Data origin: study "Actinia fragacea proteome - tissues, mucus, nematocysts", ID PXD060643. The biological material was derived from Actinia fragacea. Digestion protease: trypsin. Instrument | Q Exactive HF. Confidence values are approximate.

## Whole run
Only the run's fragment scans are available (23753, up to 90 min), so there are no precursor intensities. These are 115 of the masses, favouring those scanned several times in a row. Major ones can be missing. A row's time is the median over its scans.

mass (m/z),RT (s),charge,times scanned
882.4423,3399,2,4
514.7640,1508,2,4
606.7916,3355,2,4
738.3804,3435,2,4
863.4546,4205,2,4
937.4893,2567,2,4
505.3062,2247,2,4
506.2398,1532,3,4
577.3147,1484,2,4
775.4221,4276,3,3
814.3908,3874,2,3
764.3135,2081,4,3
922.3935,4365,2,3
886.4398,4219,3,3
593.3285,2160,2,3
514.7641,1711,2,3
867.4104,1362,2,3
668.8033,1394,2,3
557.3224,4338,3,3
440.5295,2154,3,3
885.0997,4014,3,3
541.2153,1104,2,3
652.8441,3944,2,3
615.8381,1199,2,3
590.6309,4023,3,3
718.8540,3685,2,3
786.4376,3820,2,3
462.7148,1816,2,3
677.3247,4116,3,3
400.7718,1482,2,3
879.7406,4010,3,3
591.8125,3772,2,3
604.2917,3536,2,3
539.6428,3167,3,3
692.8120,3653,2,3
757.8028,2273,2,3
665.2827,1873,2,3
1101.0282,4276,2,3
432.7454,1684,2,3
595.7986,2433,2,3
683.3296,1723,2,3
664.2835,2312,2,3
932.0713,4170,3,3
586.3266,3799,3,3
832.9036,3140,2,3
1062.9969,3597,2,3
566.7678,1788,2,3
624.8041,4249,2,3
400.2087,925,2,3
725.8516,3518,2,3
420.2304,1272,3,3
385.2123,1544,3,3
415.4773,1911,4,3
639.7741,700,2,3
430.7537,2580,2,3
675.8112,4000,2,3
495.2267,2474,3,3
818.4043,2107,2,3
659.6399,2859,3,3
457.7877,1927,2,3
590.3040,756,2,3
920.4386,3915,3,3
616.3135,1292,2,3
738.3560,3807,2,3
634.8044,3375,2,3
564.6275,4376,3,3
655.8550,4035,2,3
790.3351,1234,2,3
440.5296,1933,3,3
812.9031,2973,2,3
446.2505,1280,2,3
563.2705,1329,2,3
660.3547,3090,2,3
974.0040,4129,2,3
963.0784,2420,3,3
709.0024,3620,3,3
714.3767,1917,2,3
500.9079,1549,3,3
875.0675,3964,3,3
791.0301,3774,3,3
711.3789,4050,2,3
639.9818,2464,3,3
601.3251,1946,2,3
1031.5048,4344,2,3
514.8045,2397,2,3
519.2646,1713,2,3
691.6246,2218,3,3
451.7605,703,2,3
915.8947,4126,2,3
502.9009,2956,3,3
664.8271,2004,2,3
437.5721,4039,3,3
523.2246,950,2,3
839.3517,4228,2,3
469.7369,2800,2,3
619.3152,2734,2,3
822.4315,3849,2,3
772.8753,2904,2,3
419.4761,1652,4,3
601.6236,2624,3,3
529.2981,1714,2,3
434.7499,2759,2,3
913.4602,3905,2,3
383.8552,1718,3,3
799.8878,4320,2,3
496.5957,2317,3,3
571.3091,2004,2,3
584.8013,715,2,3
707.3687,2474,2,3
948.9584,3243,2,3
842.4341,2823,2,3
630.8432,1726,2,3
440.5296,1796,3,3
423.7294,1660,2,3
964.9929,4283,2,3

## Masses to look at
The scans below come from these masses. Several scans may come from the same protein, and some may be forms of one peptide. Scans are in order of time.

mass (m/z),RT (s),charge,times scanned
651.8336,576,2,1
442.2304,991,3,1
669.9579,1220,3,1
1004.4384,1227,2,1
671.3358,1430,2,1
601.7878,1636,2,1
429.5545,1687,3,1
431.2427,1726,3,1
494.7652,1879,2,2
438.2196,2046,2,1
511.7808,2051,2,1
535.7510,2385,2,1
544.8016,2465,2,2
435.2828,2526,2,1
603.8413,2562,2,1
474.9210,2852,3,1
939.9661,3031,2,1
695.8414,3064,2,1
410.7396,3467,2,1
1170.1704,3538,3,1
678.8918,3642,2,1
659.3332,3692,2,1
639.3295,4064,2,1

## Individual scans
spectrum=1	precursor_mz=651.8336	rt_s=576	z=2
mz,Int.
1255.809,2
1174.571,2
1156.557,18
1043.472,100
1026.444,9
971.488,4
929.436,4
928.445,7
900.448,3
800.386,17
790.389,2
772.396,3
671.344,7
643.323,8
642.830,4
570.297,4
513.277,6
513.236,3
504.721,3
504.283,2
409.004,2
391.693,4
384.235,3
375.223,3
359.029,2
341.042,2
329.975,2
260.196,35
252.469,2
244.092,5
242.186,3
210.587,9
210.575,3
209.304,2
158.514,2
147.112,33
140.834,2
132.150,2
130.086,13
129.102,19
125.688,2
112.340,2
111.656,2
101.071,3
Likeliest peptide: RVQEGTEQDIK
Estimated confidence: 99%
Source protein: LOW QUALITY PROTEIN: MAM and LDL-receptor class A domain-containing protein 2-like (LOC116291549, A0A6P8HPJ0, Actinia tenebrosa)
Fragment ions:
101.071: Q immonium
129.102: y1-H2O+
130.086: y1-NH3+
147.112: y1+
242.186: y2-H2O+
244.092: int QD
260.196: y2+
375.223: y3+
384.235: b3+
391.693: b7-H2O++
513.236: b9-H2O++
513.277: b4+
570.297: b5+
642.830: precursor-H2O++
643.323: precursor-NH3++
671.344: b6+
772.396: a7+
790.389: y7+
800.386: b7+
900.448: a8+
928.445: b8+
1026.444: b9-NH3+
1043.472: b9+
1156.557: b10+

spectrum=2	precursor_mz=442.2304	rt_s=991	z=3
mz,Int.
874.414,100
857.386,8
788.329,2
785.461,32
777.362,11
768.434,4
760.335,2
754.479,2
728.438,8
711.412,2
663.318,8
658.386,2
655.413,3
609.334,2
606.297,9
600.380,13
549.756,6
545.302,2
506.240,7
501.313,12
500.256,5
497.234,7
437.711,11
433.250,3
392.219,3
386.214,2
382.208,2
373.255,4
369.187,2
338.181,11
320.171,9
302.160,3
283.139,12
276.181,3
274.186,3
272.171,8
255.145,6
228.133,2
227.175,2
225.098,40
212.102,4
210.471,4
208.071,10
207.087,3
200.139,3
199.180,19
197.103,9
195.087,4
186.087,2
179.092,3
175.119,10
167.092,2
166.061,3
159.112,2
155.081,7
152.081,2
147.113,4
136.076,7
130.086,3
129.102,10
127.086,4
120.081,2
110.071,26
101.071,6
Likeliest peptide: IISHPNYNNPR
Estimated confidence: 99%
Source protein: LOW QUALITY PROTEIN: MAM and LDL-receptor class A domain-containing protein 2-like (LOC116291549, A0A6P8HPJ0, Actinia tenebrosa)
Fragment ions:
110.071: H immonium
136.076: Y immonium
175.119: y1+
197.103: int SH-CO
199.180: a2+
207.087: int SH-H2O
212.102: int PN
225.098: int SH
227.175: b2+
255.145: y2-NH3+
272.171: y2+
320.171: int ISH-H2O
338.181: int ISH
369.187: y3-NH3+
386.214: y3+
433.250: b4-H2O+
437.711: y7++
500.256: y4+
506.240: y8++
549.756: y9++
606.297: y10++
663.318: y5+
760.335: y6-NH3+
777.362: y6+
857.386: y7-NH3+
874.414: y7+

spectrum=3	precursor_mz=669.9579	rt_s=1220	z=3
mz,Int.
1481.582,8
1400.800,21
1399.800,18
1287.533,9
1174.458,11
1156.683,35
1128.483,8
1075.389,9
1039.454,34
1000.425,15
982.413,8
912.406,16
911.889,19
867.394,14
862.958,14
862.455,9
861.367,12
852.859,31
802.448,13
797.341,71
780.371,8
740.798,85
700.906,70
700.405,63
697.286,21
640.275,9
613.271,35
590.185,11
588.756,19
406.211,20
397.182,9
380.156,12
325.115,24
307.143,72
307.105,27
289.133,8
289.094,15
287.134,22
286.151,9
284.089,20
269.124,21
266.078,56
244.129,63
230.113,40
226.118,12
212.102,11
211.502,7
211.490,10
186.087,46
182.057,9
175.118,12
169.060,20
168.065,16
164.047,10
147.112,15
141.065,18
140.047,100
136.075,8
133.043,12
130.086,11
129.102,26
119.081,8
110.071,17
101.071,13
Likeliest peptide: ANTQISGC[Carbamidomethyl]HGDSGGPYVC[Carbamidomethyl]K
Estimated confidence: 99%
Source protein: LOW QUALITY PROTEIN: MAM and LDL-receptor class A domain-containing protein 2-like (LOC116291549, A0A6P8HPJ0, Actinia tenebrosa)
Fragment ions:
101.071: Q immonium
110.071: H immonium
129.102: y1-H2O+
130.086: y1-NH3+
133.043: C(cam) immonium
136.075: Y immonium
147.112: y1+
169.060: b2-NH3+
186.087: b2+
212.102: int GGP
269.124: b3-H2O+
287.134: b3+
289.133: y2-H2O+
307.143: y2+
397.182: b4-H2O+
406.211: y3+
588.756: y11++
697.286: y13++
740.798: y14++
780.371: y7+
797.341: y15++
852.859: y16-NH3++
861.367: y16++
867.394: y8+
911.889: y17++
1039.454: y10+

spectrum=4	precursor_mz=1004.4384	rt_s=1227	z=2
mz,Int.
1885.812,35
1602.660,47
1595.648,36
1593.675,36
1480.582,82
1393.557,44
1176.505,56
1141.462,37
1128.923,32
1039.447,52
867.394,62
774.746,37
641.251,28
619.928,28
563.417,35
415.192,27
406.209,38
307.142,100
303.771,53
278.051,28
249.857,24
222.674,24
Same neutral mass as scan 3, in a different charge state and at about the same time. The peaks in common include scan 3's y2+, y3+, y8+ and y10+.
Likeliest peptide: ANTQISGC[Carbamidomethyl]HGDSGGPYVC[Carbamidomethyl]K
Estimated confidence: 90%
Source protein: LOW QUALITY PROTEIN: MAM and LDL-receptor class A domain-containing protein 2-like (LOC116291549, A0A6P8HPJ0, Actinia tenebrosa)
Fragment ions:
307.142: y2+
406.209: y3+
415.192: b4+
867.394: y8+
1039.447: y10+
1141.462: b11+
1176.505: y11+
1393.557: y13+
1480.582: y14+
1593.675: y15+
1602.660: b16+

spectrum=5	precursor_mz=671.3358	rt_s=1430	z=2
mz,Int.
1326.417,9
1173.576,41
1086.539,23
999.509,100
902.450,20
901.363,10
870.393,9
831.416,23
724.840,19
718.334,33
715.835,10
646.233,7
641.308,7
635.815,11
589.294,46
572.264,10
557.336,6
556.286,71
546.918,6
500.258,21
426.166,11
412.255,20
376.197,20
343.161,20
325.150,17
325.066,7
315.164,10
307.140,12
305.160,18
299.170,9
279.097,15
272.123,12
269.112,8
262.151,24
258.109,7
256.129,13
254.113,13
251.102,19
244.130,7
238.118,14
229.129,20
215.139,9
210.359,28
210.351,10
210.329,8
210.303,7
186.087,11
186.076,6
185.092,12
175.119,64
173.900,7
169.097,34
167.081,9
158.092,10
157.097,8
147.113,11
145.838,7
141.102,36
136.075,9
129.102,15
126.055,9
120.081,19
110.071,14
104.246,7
Likeliest peptide: APSSPAIEPTESR
Estimated confidence: 99%
Source protein: Uncharacterized protein LOC116294100 (LOC116294100, A0A6P8HY04, Actinia tenebrosa)
Fragment ions:
141.102: a2+
157.097: int PS-CO
158.092: y1-NH3+
167.081: int PS-H2O
169.097: b2+
175.119: y1+
185.092: int PS
238.118: b3-H2O+
254.113: int PSS-H2O
256.129: b3+
262.151: y2+
272.123: int PSS
315.164: a4+
325.150: b4-H2O+
343.161: b4+
500.258: y9++
572.264: y5-NH3+
589.294: y5+
635.815: y12++
718.334: y6+
831.416: y7+
902.450: y8+
999.509: y9+
1086.539: y10+
1173.576: y11+

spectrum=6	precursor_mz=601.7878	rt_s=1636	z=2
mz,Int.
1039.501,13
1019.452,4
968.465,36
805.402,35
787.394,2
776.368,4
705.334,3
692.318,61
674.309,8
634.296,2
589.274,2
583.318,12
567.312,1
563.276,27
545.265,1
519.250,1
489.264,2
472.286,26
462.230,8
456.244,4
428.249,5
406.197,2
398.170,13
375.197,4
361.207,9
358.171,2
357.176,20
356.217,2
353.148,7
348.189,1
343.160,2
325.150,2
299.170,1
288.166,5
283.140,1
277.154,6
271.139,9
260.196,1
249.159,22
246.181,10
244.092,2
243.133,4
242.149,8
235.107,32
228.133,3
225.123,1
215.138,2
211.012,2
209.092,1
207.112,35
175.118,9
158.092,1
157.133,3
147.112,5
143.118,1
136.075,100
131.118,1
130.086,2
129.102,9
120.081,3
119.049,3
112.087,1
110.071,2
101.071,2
Likeliest peptide: YAYIETSSP[Oxidation]R
Estimated confidence: 90%
Source protein: LOW QUALITY PROTEIN: MAM and LDL-receptor class A domain-containing protein 2-like (LOC116291549, A0A6P8HPJ0, Actinia tenebrosa)
Fragment ions:
112.087: R-NH3 immonium
136.075: Y immonium
158.092: y1-NH3+
175.118: y1+
207.112: a2+
215.138: int IE-CO
225.123: int IE-H2O
235.107: b2+
243.133: int IE
249.159: int YI-CO
271.139: y2-NH3+
277.154: int YI
288.166: y2+
348.189: int AYI
358.171: y3-NH3+
375.197: y3+
398.170: b3+
406.197: int YIE
462.230: y4+
545.265: y5-H2O+
563.276: y5+
674.309: y6-H2O+
692.318: y6+
787.394: y7-H2O+
805.402: y7+
968.465: y8+
1039.501: y9+

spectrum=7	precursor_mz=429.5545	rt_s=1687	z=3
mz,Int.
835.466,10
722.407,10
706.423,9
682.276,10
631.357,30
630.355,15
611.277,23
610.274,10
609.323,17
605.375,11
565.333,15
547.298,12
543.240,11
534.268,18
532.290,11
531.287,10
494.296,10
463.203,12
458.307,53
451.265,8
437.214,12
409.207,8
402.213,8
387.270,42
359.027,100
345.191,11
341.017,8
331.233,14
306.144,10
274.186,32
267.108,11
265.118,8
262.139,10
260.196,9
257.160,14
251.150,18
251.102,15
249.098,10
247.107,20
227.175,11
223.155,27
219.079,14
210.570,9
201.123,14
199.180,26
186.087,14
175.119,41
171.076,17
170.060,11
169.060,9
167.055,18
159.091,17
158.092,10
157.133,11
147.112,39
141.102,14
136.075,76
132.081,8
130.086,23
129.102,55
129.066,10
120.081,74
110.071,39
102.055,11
Likeliest peptide: GQEHETFAIVR
Estimated confidence: 99%
Source protein: Vesicular integral-membrane protein VIP36-like (LOC116299838, A0A6P8I771, Actinia tenebrosa)
Fragment ions:
102.055: E immonium
110.071: H immonium
120.081: F immonium
158.092: a2+
169.060: b2-NH3+
175.119: y1+
186.087: b2+
257.160: y2-NH3+
274.186: y2+
387.270: y3+
458.307: y4+
605.375: y5+
682.276: b6+
706.423: y6+
835.466: y7+

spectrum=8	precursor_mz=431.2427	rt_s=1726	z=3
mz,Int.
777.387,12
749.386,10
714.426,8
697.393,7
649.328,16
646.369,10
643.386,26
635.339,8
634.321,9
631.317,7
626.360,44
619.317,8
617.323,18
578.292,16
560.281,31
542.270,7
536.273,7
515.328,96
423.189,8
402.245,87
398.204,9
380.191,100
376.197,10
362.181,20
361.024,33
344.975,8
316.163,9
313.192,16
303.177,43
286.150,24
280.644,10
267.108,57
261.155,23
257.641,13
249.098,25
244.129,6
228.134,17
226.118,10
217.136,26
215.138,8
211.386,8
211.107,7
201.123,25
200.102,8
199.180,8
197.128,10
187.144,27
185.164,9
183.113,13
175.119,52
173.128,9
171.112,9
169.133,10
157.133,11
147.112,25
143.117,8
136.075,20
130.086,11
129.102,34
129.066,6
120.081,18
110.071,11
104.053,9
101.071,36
Likeliest peptide: EHIPTAQLVQR
Estimated confidence: 99%
Source protein: Proteasome subunit alpha type (LOC116299572, A0A6P8I685, Actinia tenebrosa)
Fragment ions:
101.071: Q immonium
110.071: H immonium
175.119: y1+
200.102: int AQ
228.134: int VQ
249.098: b2-H2O+
267.108: b2+
280.644: b5-H2O++
286.150: y2-NH3+
303.177: y2+
316.163: b6-H2O++
362.181: b3-H2O+
380.191: b3+
398.204: int PTAQ
402.245: y3+
515.328: y4+
560.281: b5-H2O+
578.292: b5+
626.360: y5-NH3+
631.317: b6-H2O+
643.386: y5+
649.328: b6+
697.393: y6-NH3+
714.426: y6+
777.387: b7+

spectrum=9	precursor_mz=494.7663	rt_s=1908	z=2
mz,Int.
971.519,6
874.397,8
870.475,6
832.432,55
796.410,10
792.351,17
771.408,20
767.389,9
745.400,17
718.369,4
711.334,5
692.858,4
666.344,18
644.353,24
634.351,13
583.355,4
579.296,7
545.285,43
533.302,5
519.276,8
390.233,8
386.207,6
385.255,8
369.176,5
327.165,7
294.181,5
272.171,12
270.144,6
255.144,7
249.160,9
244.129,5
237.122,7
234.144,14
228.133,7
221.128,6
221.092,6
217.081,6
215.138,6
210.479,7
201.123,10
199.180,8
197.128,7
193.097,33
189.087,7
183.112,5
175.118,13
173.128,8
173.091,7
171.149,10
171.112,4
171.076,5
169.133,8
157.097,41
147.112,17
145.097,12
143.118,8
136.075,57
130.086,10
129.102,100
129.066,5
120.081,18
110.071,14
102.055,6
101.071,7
Likeliest peptide: GVSTVC[Carbamidomethyl]LPR
Estimated confidence: 99%
Source protein: LOW QUALITY PROTEIN: MAM and LDL-receptor class A domain-containing protein 2-like (LOC116291549, A0A6P8HPJ0, Actinia tenebrosa)
Fragment ions:
129.102: a2+
157.097: b2+
171.076: int ST-H2O
173.128: int TV-CO
175.118: y1+
183.112: int TV-H2O
189.087: int ST
201.123: int TV
244.129: b3+
255.144: y2-NH3+
272.171: y2+
327.165: b4-H2O+
385.255: y3+
545.285: y4+
644.353: y5+
745.400: y6+
832.432: y7+

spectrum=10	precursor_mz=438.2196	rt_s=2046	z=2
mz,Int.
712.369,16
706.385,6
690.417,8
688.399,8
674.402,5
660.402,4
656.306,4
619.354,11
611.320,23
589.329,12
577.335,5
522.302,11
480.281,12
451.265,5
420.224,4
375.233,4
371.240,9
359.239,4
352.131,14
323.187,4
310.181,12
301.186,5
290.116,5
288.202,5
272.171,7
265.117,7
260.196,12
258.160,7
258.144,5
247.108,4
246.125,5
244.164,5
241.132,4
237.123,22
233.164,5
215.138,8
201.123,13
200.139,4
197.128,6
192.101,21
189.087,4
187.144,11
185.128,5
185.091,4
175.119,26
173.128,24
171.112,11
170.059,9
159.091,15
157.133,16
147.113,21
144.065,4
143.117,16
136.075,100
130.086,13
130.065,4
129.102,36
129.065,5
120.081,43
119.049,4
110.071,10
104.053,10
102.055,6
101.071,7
Likeliest peptide: YTMGYLK
Estimated confidence: 99%
Source protein: Uncharacterized protein LOC116294100 (LOC116294100, A0A6P8HY04, Actinia tenebrosa)
Fragment ions:
104.053: M immonium
129.102: y1-H2O+
130.086: y1-NH3+
136.075: Y immonium
147.113: y1+
237.123: a2+
247.108: b2-H2O+
260.196: y2+
265.117: b2+
290.116: int TMG
352.131: int MGY
480.281: y4+
611.320: y5+
712.369: y6+

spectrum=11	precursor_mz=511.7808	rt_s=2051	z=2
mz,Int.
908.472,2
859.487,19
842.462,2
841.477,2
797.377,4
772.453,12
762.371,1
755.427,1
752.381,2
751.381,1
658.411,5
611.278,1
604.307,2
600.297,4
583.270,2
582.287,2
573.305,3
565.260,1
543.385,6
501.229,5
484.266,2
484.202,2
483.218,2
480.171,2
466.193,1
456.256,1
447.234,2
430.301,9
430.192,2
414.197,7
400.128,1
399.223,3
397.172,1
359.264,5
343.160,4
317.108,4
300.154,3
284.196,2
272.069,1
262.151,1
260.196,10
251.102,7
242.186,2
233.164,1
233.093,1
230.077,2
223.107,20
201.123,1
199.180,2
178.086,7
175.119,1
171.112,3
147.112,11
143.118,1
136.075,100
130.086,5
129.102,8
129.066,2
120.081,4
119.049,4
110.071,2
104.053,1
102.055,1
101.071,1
Likeliest peptide: YSNDIAVIK
Estimated confidence: 99%
Source protein: LOW QUALITY PROTEIN: MAM and LDL-receptor class A domain-containing protein 2-like (LOC116291549, A0A6P8HPJ0, Actinia tenebrosa)
Fragment ions:
129.102: y1-H2O+
130.086: y1-NH3+
136.075: Y immonium
143.118: int AV-CO
147.112: y1+
171.112: int AV
223.107: a2+
230.077: int ND
233.093: b2-H2O+
242.186: y2-H2O+
251.102: b2+
260.196: y2+
284.196: int IAV
300.154: int DIA
317.108: int SND
343.160: int NDI
359.264: y3+
399.223: int DIAV
414.197: int NDIA
430.192: int SNDI
430.301: y4+
480.171: b4+
543.385: y5+
658.411: y6+
755.427: y7-NH3+
772.453: y7+
841.477: y8-H2O+
842.462: y8-NH3+
859.487: y8+

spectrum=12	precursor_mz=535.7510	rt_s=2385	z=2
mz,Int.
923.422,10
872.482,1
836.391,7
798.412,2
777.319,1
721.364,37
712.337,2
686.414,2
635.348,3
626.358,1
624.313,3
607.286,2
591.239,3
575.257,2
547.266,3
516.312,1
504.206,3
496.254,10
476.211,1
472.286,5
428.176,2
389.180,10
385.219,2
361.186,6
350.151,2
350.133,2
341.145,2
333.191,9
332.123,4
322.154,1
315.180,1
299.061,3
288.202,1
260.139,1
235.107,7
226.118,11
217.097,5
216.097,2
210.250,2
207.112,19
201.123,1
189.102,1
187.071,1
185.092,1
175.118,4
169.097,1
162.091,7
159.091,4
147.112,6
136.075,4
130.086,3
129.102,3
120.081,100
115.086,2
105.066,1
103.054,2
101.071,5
Likeliest peptide: FSDPQYWK
Estimated confidence: 99%
Source protein: Antho-RFamide neuropeptides type 2-like isoform X1 (LOC116295815, A0A6P8I4A8, Actinia tenebrosa)
Fragment ions:
101.071: Q immonium
120.081: F immonium
129.102: y1-H2O+
130.086: y1-NH3+
136.075: Y immonium
147.112: y1+
159.091: W immonium
207.112: a2+
217.097: b2-H2O+
226.118: int PQ
235.107: b2+
315.180: y2-H2O+
322.154: int YW-CO
332.123: b3-H2O+
333.191: y2+
341.145: int DPQ
350.133: b3+
350.151: int YW
361.186: y5++
389.180: int PQY
428.176: int SDPQ
496.254: y3+
504.206: int DPQY
575.257: int PQYW
607.286: y4-NH3+
624.313: y4+
721.364: y5+
836.391: y6+
923.422: y7+

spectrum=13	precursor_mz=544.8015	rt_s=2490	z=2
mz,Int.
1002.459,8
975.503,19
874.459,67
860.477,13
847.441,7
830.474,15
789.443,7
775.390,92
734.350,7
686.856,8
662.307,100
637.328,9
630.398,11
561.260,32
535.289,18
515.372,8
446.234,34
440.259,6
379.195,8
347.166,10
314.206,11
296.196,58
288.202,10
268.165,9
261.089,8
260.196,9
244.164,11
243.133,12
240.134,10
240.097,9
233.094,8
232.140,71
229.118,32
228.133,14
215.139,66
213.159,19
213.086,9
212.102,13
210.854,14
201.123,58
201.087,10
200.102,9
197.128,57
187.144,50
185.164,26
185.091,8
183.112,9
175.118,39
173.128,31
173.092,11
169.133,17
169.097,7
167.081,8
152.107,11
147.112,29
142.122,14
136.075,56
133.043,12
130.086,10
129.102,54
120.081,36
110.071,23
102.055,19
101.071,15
Likeliest peptide: LTVLTDVDGR
Estimated confidence: 99%
Source protein: Vesicular integral-membrane protein VIP36-like (LOC116299838, A0A6P8I771, Actinia tenebrosa)
Fragment ions:
173.128: int TV-CO
175.118: y1+
183.112: int TV-H2O
185.164: int VL-CO
187.144: a2+
197.128: b2-H2O+
201.123: int TV
213.159: int VL
215.139: b2+
232.140: y2+
296.196: b3-H2O+
314.206: b3+
347.166: y3+
379.195: y7-H2O++
446.234: y4+
561.260: y5+
662.307: y6+
775.390: y7+
874.459: y8+
975.503: y9+

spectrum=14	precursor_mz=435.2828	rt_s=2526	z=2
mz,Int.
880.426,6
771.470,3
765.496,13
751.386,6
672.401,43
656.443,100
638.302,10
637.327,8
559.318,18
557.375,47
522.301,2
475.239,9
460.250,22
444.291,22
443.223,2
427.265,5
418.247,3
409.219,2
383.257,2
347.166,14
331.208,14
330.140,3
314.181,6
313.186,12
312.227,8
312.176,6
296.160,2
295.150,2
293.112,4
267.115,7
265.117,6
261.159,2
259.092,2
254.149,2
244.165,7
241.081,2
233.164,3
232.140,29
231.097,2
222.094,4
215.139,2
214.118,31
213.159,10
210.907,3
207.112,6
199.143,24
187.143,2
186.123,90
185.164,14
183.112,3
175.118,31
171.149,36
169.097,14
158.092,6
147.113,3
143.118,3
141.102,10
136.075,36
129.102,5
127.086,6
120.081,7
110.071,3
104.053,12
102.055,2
Likeliest peptide: NVVILGVR
Estimated confidence: 99%
Source protein: LOW QUALITY PROTEIN: MAM and LDL-receptor class A domain-containing protein 2-like (LOC116291549, A0A6P8HPJ0, Actinia tenebrosa)
Fragment ions:
158.092: y1-NH3+
171.149: int VV-CO
175.118: y1+
185.164: int VI-CO
186.123: a2+
199.143: int VV
213.159: int VI
214.118: b2+
296.160: b3-NH3+
312.227: int VVI
313.186: b3+
314.181: y3-NH3+
331.208: y3+
427.265: y4-NH3+
444.291: y4+
557.375: y5+
656.443: y6+
Further peaks fit a co-eluting peptide: MYEELYYHR (3+), giving y2+ 312.176, y3+ 475.239, y4+ 638.302, y5+ 751.386, y6+ 880.426

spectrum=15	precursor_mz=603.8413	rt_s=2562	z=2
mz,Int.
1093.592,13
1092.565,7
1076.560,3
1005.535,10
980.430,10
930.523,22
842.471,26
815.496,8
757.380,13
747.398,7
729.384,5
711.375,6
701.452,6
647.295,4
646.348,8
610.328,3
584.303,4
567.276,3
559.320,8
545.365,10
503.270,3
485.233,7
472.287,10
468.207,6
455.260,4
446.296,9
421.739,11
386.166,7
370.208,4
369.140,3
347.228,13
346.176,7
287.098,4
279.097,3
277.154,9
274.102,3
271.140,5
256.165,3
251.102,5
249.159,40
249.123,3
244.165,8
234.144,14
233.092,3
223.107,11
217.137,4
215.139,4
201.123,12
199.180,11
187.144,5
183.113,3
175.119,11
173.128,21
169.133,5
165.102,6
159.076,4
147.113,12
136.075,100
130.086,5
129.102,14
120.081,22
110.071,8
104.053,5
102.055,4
Likeliest peptide: IYDNGVVVLSK
Estimated confidence: 99%
Source protein: LOW QUALITY PROTEIN: MAM and LDL-receptor class A domain-containing protein 2-like (LOC116291549, A0A6P8HPJ0, Actinia tenebrosa)
Fragment ions:
129.102: y1-H2O+
130.086: y1-NH3+
136.075: Y immonium
147.113: y1+
173.128: int LS-CO
183.113: int LS-H2O
201.123: int LS
234.144: y2+
249.159: a2+
251.102: int YD-CO
256.165: int GVV
271.140: int NGV
277.154: b2+
279.097: int YD
287.098: int DNG
347.228: y3+
370.208: int NGVV
386.166: int DNGV
446.296: y4+
545.365: y5+
701.452: y7+
815.496: y8+
930.523: y9+
1076.560: y10-NH3+
1093.592: y10+

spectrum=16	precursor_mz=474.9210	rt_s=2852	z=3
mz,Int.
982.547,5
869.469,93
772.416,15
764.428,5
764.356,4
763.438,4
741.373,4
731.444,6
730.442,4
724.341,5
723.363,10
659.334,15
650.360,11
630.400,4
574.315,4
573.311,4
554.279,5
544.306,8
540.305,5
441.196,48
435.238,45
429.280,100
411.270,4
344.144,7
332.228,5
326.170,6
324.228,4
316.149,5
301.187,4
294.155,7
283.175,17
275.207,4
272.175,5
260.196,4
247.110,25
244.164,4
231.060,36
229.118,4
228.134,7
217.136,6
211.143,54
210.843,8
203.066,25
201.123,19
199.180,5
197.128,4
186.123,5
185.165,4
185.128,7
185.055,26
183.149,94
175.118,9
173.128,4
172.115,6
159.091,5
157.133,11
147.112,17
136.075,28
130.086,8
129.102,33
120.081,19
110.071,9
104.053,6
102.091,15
Likeliest peptide: DDLPLPLDDPGKK
Estimated confidence: 99%
Source protein: LOW QUALITY PROTEIN: MAM and LDL-receptor class A domain-containing protein 2-like (LOC116291549, A0A6P8HPJ0, Actinia tenebrosa)
Fragment ions:
129.102: y1-H2O+
130.086: y1-NH3+
147.112: y1+
183.149: int LP-CO
186.123: int GK
201.123: int DL-CO
203.066: a2+
211.143: int LP
229.118: int DL
231.060: b2+
275.207: y2+
283.175: int PGK
316.149: a3+
324.228: int LPL
326.170: int DLP
332.228: y3+
344.144: b3+
411.270: y4-H2O+
429.280: y4+
435.238: y8++
441.196: b4+
540.305: y10++
544.306: y5+
554.279: b5+
659.334: y6+
772.416: y7+
869.469: y8+
982.547: y9+

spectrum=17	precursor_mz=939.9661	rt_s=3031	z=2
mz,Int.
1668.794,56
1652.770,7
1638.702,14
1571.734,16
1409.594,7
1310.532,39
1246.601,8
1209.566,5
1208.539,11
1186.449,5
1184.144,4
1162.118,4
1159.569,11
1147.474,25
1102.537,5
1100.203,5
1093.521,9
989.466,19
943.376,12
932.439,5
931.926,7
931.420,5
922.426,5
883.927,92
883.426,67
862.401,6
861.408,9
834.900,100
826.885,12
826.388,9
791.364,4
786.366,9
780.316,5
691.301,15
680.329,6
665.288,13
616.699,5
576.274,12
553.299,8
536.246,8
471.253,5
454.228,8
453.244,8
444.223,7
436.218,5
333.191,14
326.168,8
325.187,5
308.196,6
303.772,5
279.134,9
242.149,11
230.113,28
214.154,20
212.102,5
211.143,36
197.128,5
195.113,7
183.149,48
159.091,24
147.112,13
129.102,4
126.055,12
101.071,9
Likeliest peptide: LPPPNNSGIGAAVDDQWK
Estimated confidence: 90%
Source protein: Cytochrome P450 3A4-like isoform X1 (LOC116305462, A0A6P8IVU7, Actinia tenebrosa)
Fragment ions:
101.071: Q immonium
129.102: y1-H2O+
147.112: y1+
159.091: W immonium
183.149: a2+
195.113: int PP
211.143: b2+
212.102: int PN
242.149: int IGA
308.196: b3+
333.191: y2+
444.223: y3-NH3+
576.274: y4+
691.301: y5+
786.366: y15++
826.388: y16-NH3++
826.885: y16-NH3++ isotope
834.900: y16++
861.408: y7+
883.426: y17++
883.927: y17++ isotope
932.439: y8+
989.466: y9+
1159.569: y11+
1246.601: y12+
1571.734: y15+
1668.794: y16+

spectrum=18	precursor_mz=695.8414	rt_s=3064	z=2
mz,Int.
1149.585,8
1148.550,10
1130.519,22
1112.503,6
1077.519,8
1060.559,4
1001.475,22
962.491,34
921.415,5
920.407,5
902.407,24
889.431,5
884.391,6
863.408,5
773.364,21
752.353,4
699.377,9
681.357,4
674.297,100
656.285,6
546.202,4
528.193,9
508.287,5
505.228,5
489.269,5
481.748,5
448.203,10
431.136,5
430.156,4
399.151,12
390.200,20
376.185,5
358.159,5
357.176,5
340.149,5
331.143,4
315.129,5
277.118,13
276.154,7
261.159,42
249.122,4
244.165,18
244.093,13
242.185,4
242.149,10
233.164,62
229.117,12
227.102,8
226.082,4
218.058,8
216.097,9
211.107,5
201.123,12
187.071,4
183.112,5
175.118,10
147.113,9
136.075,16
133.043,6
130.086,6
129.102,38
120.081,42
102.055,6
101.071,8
Likeliest peptide: LFEVEVPEGDEK
Estimated confidence: 99%
Source protein: Vesicular integral-membrane protein VIP36-like (LOC116299838, A0A6P8I771, Actinia tenebrosa)
Fragment ions:
102.055: E immonium
120.081: F immonium
129.102: y1-H2O+
130.086: y1-NH3+
147.113: y1+
187.071: int EG
201.123: int EV-CO
211.107: int EV-H2O
227.102: int PE
229.117: int EV
233.164: a2+
249.122: int FE-CO
261.159: b2+
276.154: y2+
277.118: int FE
340.149: int EVE-H2O
358.159: int EVE
376.185: int FEV
390.200: b3+
399.151: int PEGD
431.136: int EGDE
448.203: y4+
489.269: b4+
505.228: int FEVE
528.193: int PEGDE
656.285: y6-H2O+
674.297: y6+
773.364: y7+
884.391: y8-H2O+
902.407: y8+
1001.475: y9+
1112.503: y10-H2O+
1130.519: y10+

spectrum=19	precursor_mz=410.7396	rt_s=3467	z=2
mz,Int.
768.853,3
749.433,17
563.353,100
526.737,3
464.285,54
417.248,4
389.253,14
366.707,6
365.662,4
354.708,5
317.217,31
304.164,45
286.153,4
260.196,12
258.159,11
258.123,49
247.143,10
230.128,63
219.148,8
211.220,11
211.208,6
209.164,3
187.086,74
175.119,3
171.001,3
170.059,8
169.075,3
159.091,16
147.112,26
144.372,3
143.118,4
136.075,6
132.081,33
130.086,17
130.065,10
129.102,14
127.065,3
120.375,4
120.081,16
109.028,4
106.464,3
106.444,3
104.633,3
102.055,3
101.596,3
Likeliest peptide: AWVFGLK
Estimated confidence: 99%
Source protein: Phosphoinositide phospholipase C (LOC116307970, A0A6P8JC04, Actinia tenebrosa)
Fragment ions:
120.081: F immonium
129.102: y1-H2O+
130.086: y1-NH3+
147.112: y1+
159.091: W immonium
219.148: int VF-CO
230.128: a2+
247.143: int VF
258.123: b2+
258.159: int WV-CO
260.196: y2+
286.153: int WV
304.164: int VFG
317.217: y3+
366.707: y6-NH3++
417.248: int VFGL
464.285: y4+
563.353: y5+
749.433: y6+

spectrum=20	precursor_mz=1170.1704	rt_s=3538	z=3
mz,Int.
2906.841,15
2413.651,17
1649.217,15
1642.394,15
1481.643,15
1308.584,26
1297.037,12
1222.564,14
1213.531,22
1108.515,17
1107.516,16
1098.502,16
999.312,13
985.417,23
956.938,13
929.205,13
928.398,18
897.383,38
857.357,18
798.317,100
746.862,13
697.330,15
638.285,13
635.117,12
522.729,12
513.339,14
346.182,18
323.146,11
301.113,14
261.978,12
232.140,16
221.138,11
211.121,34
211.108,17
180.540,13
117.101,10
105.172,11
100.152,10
Likeliest peptide: IHDSMLC[Carbamidomethyl]AGLDQGGVDAC[Carbamidomethyl]QGDSGGPLVC[Carbamidomethyl]EYNGR
Estimated confidence: 90%
Source protein: LOW QUALITY PROTEIN: MAM and LDL-receptor class A domain-containing protein 2-like (LOC116291549, A0A6P8HPJ0, Actinia tenebrosa)
Fragment ions:
232.140: y2+
301.113: int DQG
346.182: y3+
638.285: y5+
697.330: b6+
798.317: y6+
857.357: b7+
897.383: y7+
928.398: b8+
985.417: b9+
1098.502: b10+
1107.516: y9+
1108.515: y9+ isotope
1213.531: b11+
1308.584: y12+

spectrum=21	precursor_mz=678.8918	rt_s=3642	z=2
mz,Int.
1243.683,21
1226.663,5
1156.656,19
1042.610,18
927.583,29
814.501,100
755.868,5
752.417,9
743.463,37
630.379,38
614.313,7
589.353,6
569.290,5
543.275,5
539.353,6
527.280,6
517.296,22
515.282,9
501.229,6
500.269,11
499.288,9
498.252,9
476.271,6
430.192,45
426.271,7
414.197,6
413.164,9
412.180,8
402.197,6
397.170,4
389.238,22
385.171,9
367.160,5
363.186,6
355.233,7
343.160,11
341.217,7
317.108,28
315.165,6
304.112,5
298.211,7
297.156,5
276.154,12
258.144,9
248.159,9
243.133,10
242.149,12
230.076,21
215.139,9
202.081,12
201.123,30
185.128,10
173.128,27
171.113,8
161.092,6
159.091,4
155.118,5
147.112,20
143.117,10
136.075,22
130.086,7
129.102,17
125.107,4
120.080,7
Likeliest peptide: LSNDIALLQLEK
Estimated confidence: 99%
Source protein: LOW QUALITY PROTEIN: MAM and LDL-receptor class A domain-containing protein 2-like (LOC116291549, A0A6P8HPJ0, Actinia tenebrosa)
Fragment ions:
129.102: y1-H2O+
130.086: y1-NH3+
147.112: y1+
173.128: a2+
185.128: int IA
201.123: b2+
202.081: int SN
215.139: int LE-CO
230.076: int ND
242.149: int LQ
243.133: int LE
258.144: y2-H2O+
276.154: y2+
297.156: b3-H2O+
298.211: int IAL
315.165: b3+
317.108: int SND
343.160: int NDI
355.233: int LLQ
389.238: y3+
402.197: a4+
412.180: b4-H2O+
413.164: b4-NH3+
414.197: int NDIA
426.271: int ALLQ
430.192: b4+
499.288: y4-H2O+
500.269: y4-NH3+
515.282: a5+
517.296: y4+
543.275: b5+
614.313: b6+
630.379: y5+
743.463: y6+
814.501: y7+
927.583: y8+
1042.610: y9+
1156.656: y10+
1226.663: y11-NH3+
1243.683: y11+

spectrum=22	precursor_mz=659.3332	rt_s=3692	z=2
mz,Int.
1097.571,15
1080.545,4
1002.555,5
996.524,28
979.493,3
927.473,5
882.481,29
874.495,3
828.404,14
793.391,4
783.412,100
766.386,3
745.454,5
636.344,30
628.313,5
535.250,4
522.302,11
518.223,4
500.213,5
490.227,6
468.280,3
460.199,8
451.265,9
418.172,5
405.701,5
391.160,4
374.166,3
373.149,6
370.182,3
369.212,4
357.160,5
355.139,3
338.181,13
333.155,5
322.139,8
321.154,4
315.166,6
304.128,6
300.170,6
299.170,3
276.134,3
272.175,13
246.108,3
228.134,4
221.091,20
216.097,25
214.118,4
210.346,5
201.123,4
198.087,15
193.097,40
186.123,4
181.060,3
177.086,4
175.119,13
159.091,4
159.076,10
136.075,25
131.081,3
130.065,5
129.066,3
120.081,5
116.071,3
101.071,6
Likeliest peptide: GYTNVFNALYR
Estimated confidence: 99%
Source protein: Mitochondrial 2-oxoglutarate/malate carrier protein (LOC116291399, A0A6P8HP70, Actinia tenebrosa)
Fragment ions:
120.081: F immonium
136.075: Y immonium
175.119: y1+
186.123: int NV-CO
193.097: a2+
198.087: int TN-H2O
214.118: int NV
216.097: int TN
221.091: b2+
299.170: int NAL
304.128: b3-H2O+
315.166: int TNV
321.154: y2-NH3+
322.139: b3+
333.155: int FNA
338.181: y2+
418.172: b4-H2O+
451.265: y3+
518.223: b5-NH3+
522.302: y4+
535.250: b5+
636.344: y5+
766.386: y6-NH3+
783.412: y6+
882.481: y7+
979.493: y8-NH3+
996.524: y8+
1080.545: y9-NH3+
1097.571: y9+

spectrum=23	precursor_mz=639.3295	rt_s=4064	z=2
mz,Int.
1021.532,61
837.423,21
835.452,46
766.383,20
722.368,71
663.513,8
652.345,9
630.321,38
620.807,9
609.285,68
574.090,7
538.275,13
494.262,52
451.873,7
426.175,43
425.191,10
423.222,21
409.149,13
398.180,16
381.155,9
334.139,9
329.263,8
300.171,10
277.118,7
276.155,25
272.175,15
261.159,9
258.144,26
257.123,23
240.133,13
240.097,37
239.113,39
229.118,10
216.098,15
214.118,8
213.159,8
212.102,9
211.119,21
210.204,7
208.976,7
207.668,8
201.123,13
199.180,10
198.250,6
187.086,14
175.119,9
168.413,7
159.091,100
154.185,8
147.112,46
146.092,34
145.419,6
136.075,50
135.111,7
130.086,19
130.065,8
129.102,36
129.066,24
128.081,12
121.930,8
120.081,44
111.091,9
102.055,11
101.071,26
Likeliest peptide: QQWLIDAFEK
Estimated confidence: 99%
Source protein: Phosphoinositide phospholipase C (LOC116307970, A0A6P8JC04, Actinia tenebrosa)
Fragment ions:
101.071: a1+
102.055: E immonium
120.081: F immonium
129.102: y1-H2O+
130.086: y1-NH3+
147.112: y1+
159.091: W immonium
201.123: int ID-CO
229.118: int ID
239.113: b2-H2O+
240.097: b2-NH3+
257.123: b2+
258.144: y2-H2O+
272.175: int WL-CO
276.155: y2+
277.118: int FE
300.171: int WL
334.139: int DAF
423.222: y3+
425.191: b3-H2O+
426.175: b3-NH3+
494.262: y4+
538.275: b4-H2O+
609.285: y5+
630.321: precursor-H2O++
652.345: b5-NH3+
722.368: y6+
766.383: b6-H2O+
835.452: y7+
837.423: b7-H2O+
1021.532: y8+

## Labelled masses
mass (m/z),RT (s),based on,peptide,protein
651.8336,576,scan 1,RVQEGTEQDIK,LOW QUALITY PROTEIN: MAM and LDL-receptor class A domain-containing protein 2-like (A0A6P8HPJ0)
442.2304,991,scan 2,IISHPNYNNPR,LOW QUALITY PROTEIN: MAM and LDL-receptor class A domain-containing protein 2-like (A0A6P8HPJ0)
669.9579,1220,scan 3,ANTQISGC[Carbamidomethyl]HGDSGGPYVC[Carbamidomethyl]K,LOW QUALITY PROTEIN: MAM and LDL-receptor class A domain-containing protein 2-like (A0A6P8HPJ0)
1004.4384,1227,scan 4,ANTQISGC[Carbamidomethyl]HGDSGGPYVC[Carbamidomethyl]K,LOW QUALITY PROTEIN: MAM and LDL-receptor class A domain-containing protein 2-like (A0A6P8HPJ0)
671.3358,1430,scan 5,APSSPAIEPTESR,Uncharacterized protein LOC116294100 (A0A6P8HY04)
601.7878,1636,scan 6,YAYIETSSP[Oxidation]R,LOW QUALITY PROTEIN: MAM and LDL-receptor class A domain-containing protein 2-like (A0A6P8HPJ0)
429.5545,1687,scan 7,GQEHETFAIVR,Vesicular integral-membrane protein VIP36-like (A0A6P8I771)
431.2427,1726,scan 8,EHIPTAQLVQR,Proteasome subunit alpha type (A0A6P8I685)
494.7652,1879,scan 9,GVSTVC[Carbamidomethyl]LPR,LOW QUALITY PROTEIN: MAM and LDL-receptor class A domain-containing protein 2-like (A0A6P8HPJ0)
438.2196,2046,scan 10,YTMGYLK,Uncharacterized protein LOC116294100 (A0A6P8HY04)
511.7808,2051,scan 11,YSNDIAVIK,LOW QUALITY PROTEIN: MAM and LDL-receptor class A domain-containing protein 2-like (A0A6P8HPJ0)
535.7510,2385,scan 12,FSDPQYWK,Antho-RFamide neuropeptides type 2-like isoform X1 (A0A6P8I4A8)
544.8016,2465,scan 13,LTVLTDVDGR,Vesicular integral-membrane protein VIP36-like (A0A6P8I771)
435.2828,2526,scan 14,NVVILGVR,LOW QUALITY PROTEIN: MAM and LDL-receptor class A domain-containing protein 2-like (A0A6P8HPJ0)
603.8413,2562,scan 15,IYDNGVVVLSK,LOW QUALITY PROTEIN: MAM and LDL-receptor class A domain-containing protein 2-like (A0A6P8HPJ0)
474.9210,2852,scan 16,DDLPLPLDDPGKK,LOW QUALITY PROTEIN: MAM and LDL-receptor class A domain-containing protein 2-like (A0A6P8HPJ0)
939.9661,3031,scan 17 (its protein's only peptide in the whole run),LPPPNNSGIGAAVDDQWK,Cytochrome P450 3A4-like isoform X1 (A0A6P8IVU7) (rests on one peptide)
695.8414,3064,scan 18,LFEVEVPEGDEK,Vesicular integral-membrane protein VIP36-like (A0A6P8I771)
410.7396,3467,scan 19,AWVFGLK,Phosphoinositide phospholipase C (A0A6P8JC04)
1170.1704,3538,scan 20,IHDSMLC[Carbamidomethyl]AGLDQGGVDAC[Carbamidomethyl]QGDSGGPLVC[Carbamidomethyl]EYNGR,LOW QUALITY PROTEIN: MAM and LDL-receptor class A domain-containing protein 2-like (A0A6P8HPJ0)
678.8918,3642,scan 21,LSNDIALLQLEK,LOW QUALITY PROTEIN: MAM and LDL-receptor class A domain-containing protein 2-like (A0A6P8HPJ0)
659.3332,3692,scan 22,GYTNVFNALYR,Mitochondrial 2-oxoglutarate/malate carrier protein (A0A6P8HP70)
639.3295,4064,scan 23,QQWLIDAFEK,Phosphoinositide phospholipase C (A0A6P8JC04)

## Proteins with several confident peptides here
- Scans 1, 2, 3, 4, 6, 9, 11, 14, 15, 16, 20 and 21: 11 peptides of LOW QUALITY PROTEIN: MAM and LDL-receptor class A domain-containing protein 2-like (LOC116291549, A0A6P8HPJ0, Actinia tenebrosa). These scans cover residues 60-70, 85-96, 174-192, 297-306, 372-379, 507-515, 525-546, 586-618, 782-792 and 1050-1060 of its 1138 residues.
- Scans 5 and 10: 2 peptides of Uncharacterized protein LOC116294100 (LOC116294100, A0A6P8HY04, Actinia tenebrosa). These scans cover residues 38-50 and 127-133 of its 201 residues.
- Scans 7, 13 and 18: 3 peptides of Vesicular integral-membrane protein VIP36-like (LOC116299838, A0A6P8I771, Actinia tenebrosa). These scans cover residues 187-197, 205-214 and 254-265 of its 338 residues.
- Scans 19 and 23: 2 peptides of Phosphoinositide phospholipase C (LOC116307970, A0A6P8JC04, Actinia tenebrosa). These scans cover residues 120-126 and 143-152 of its 827 residues.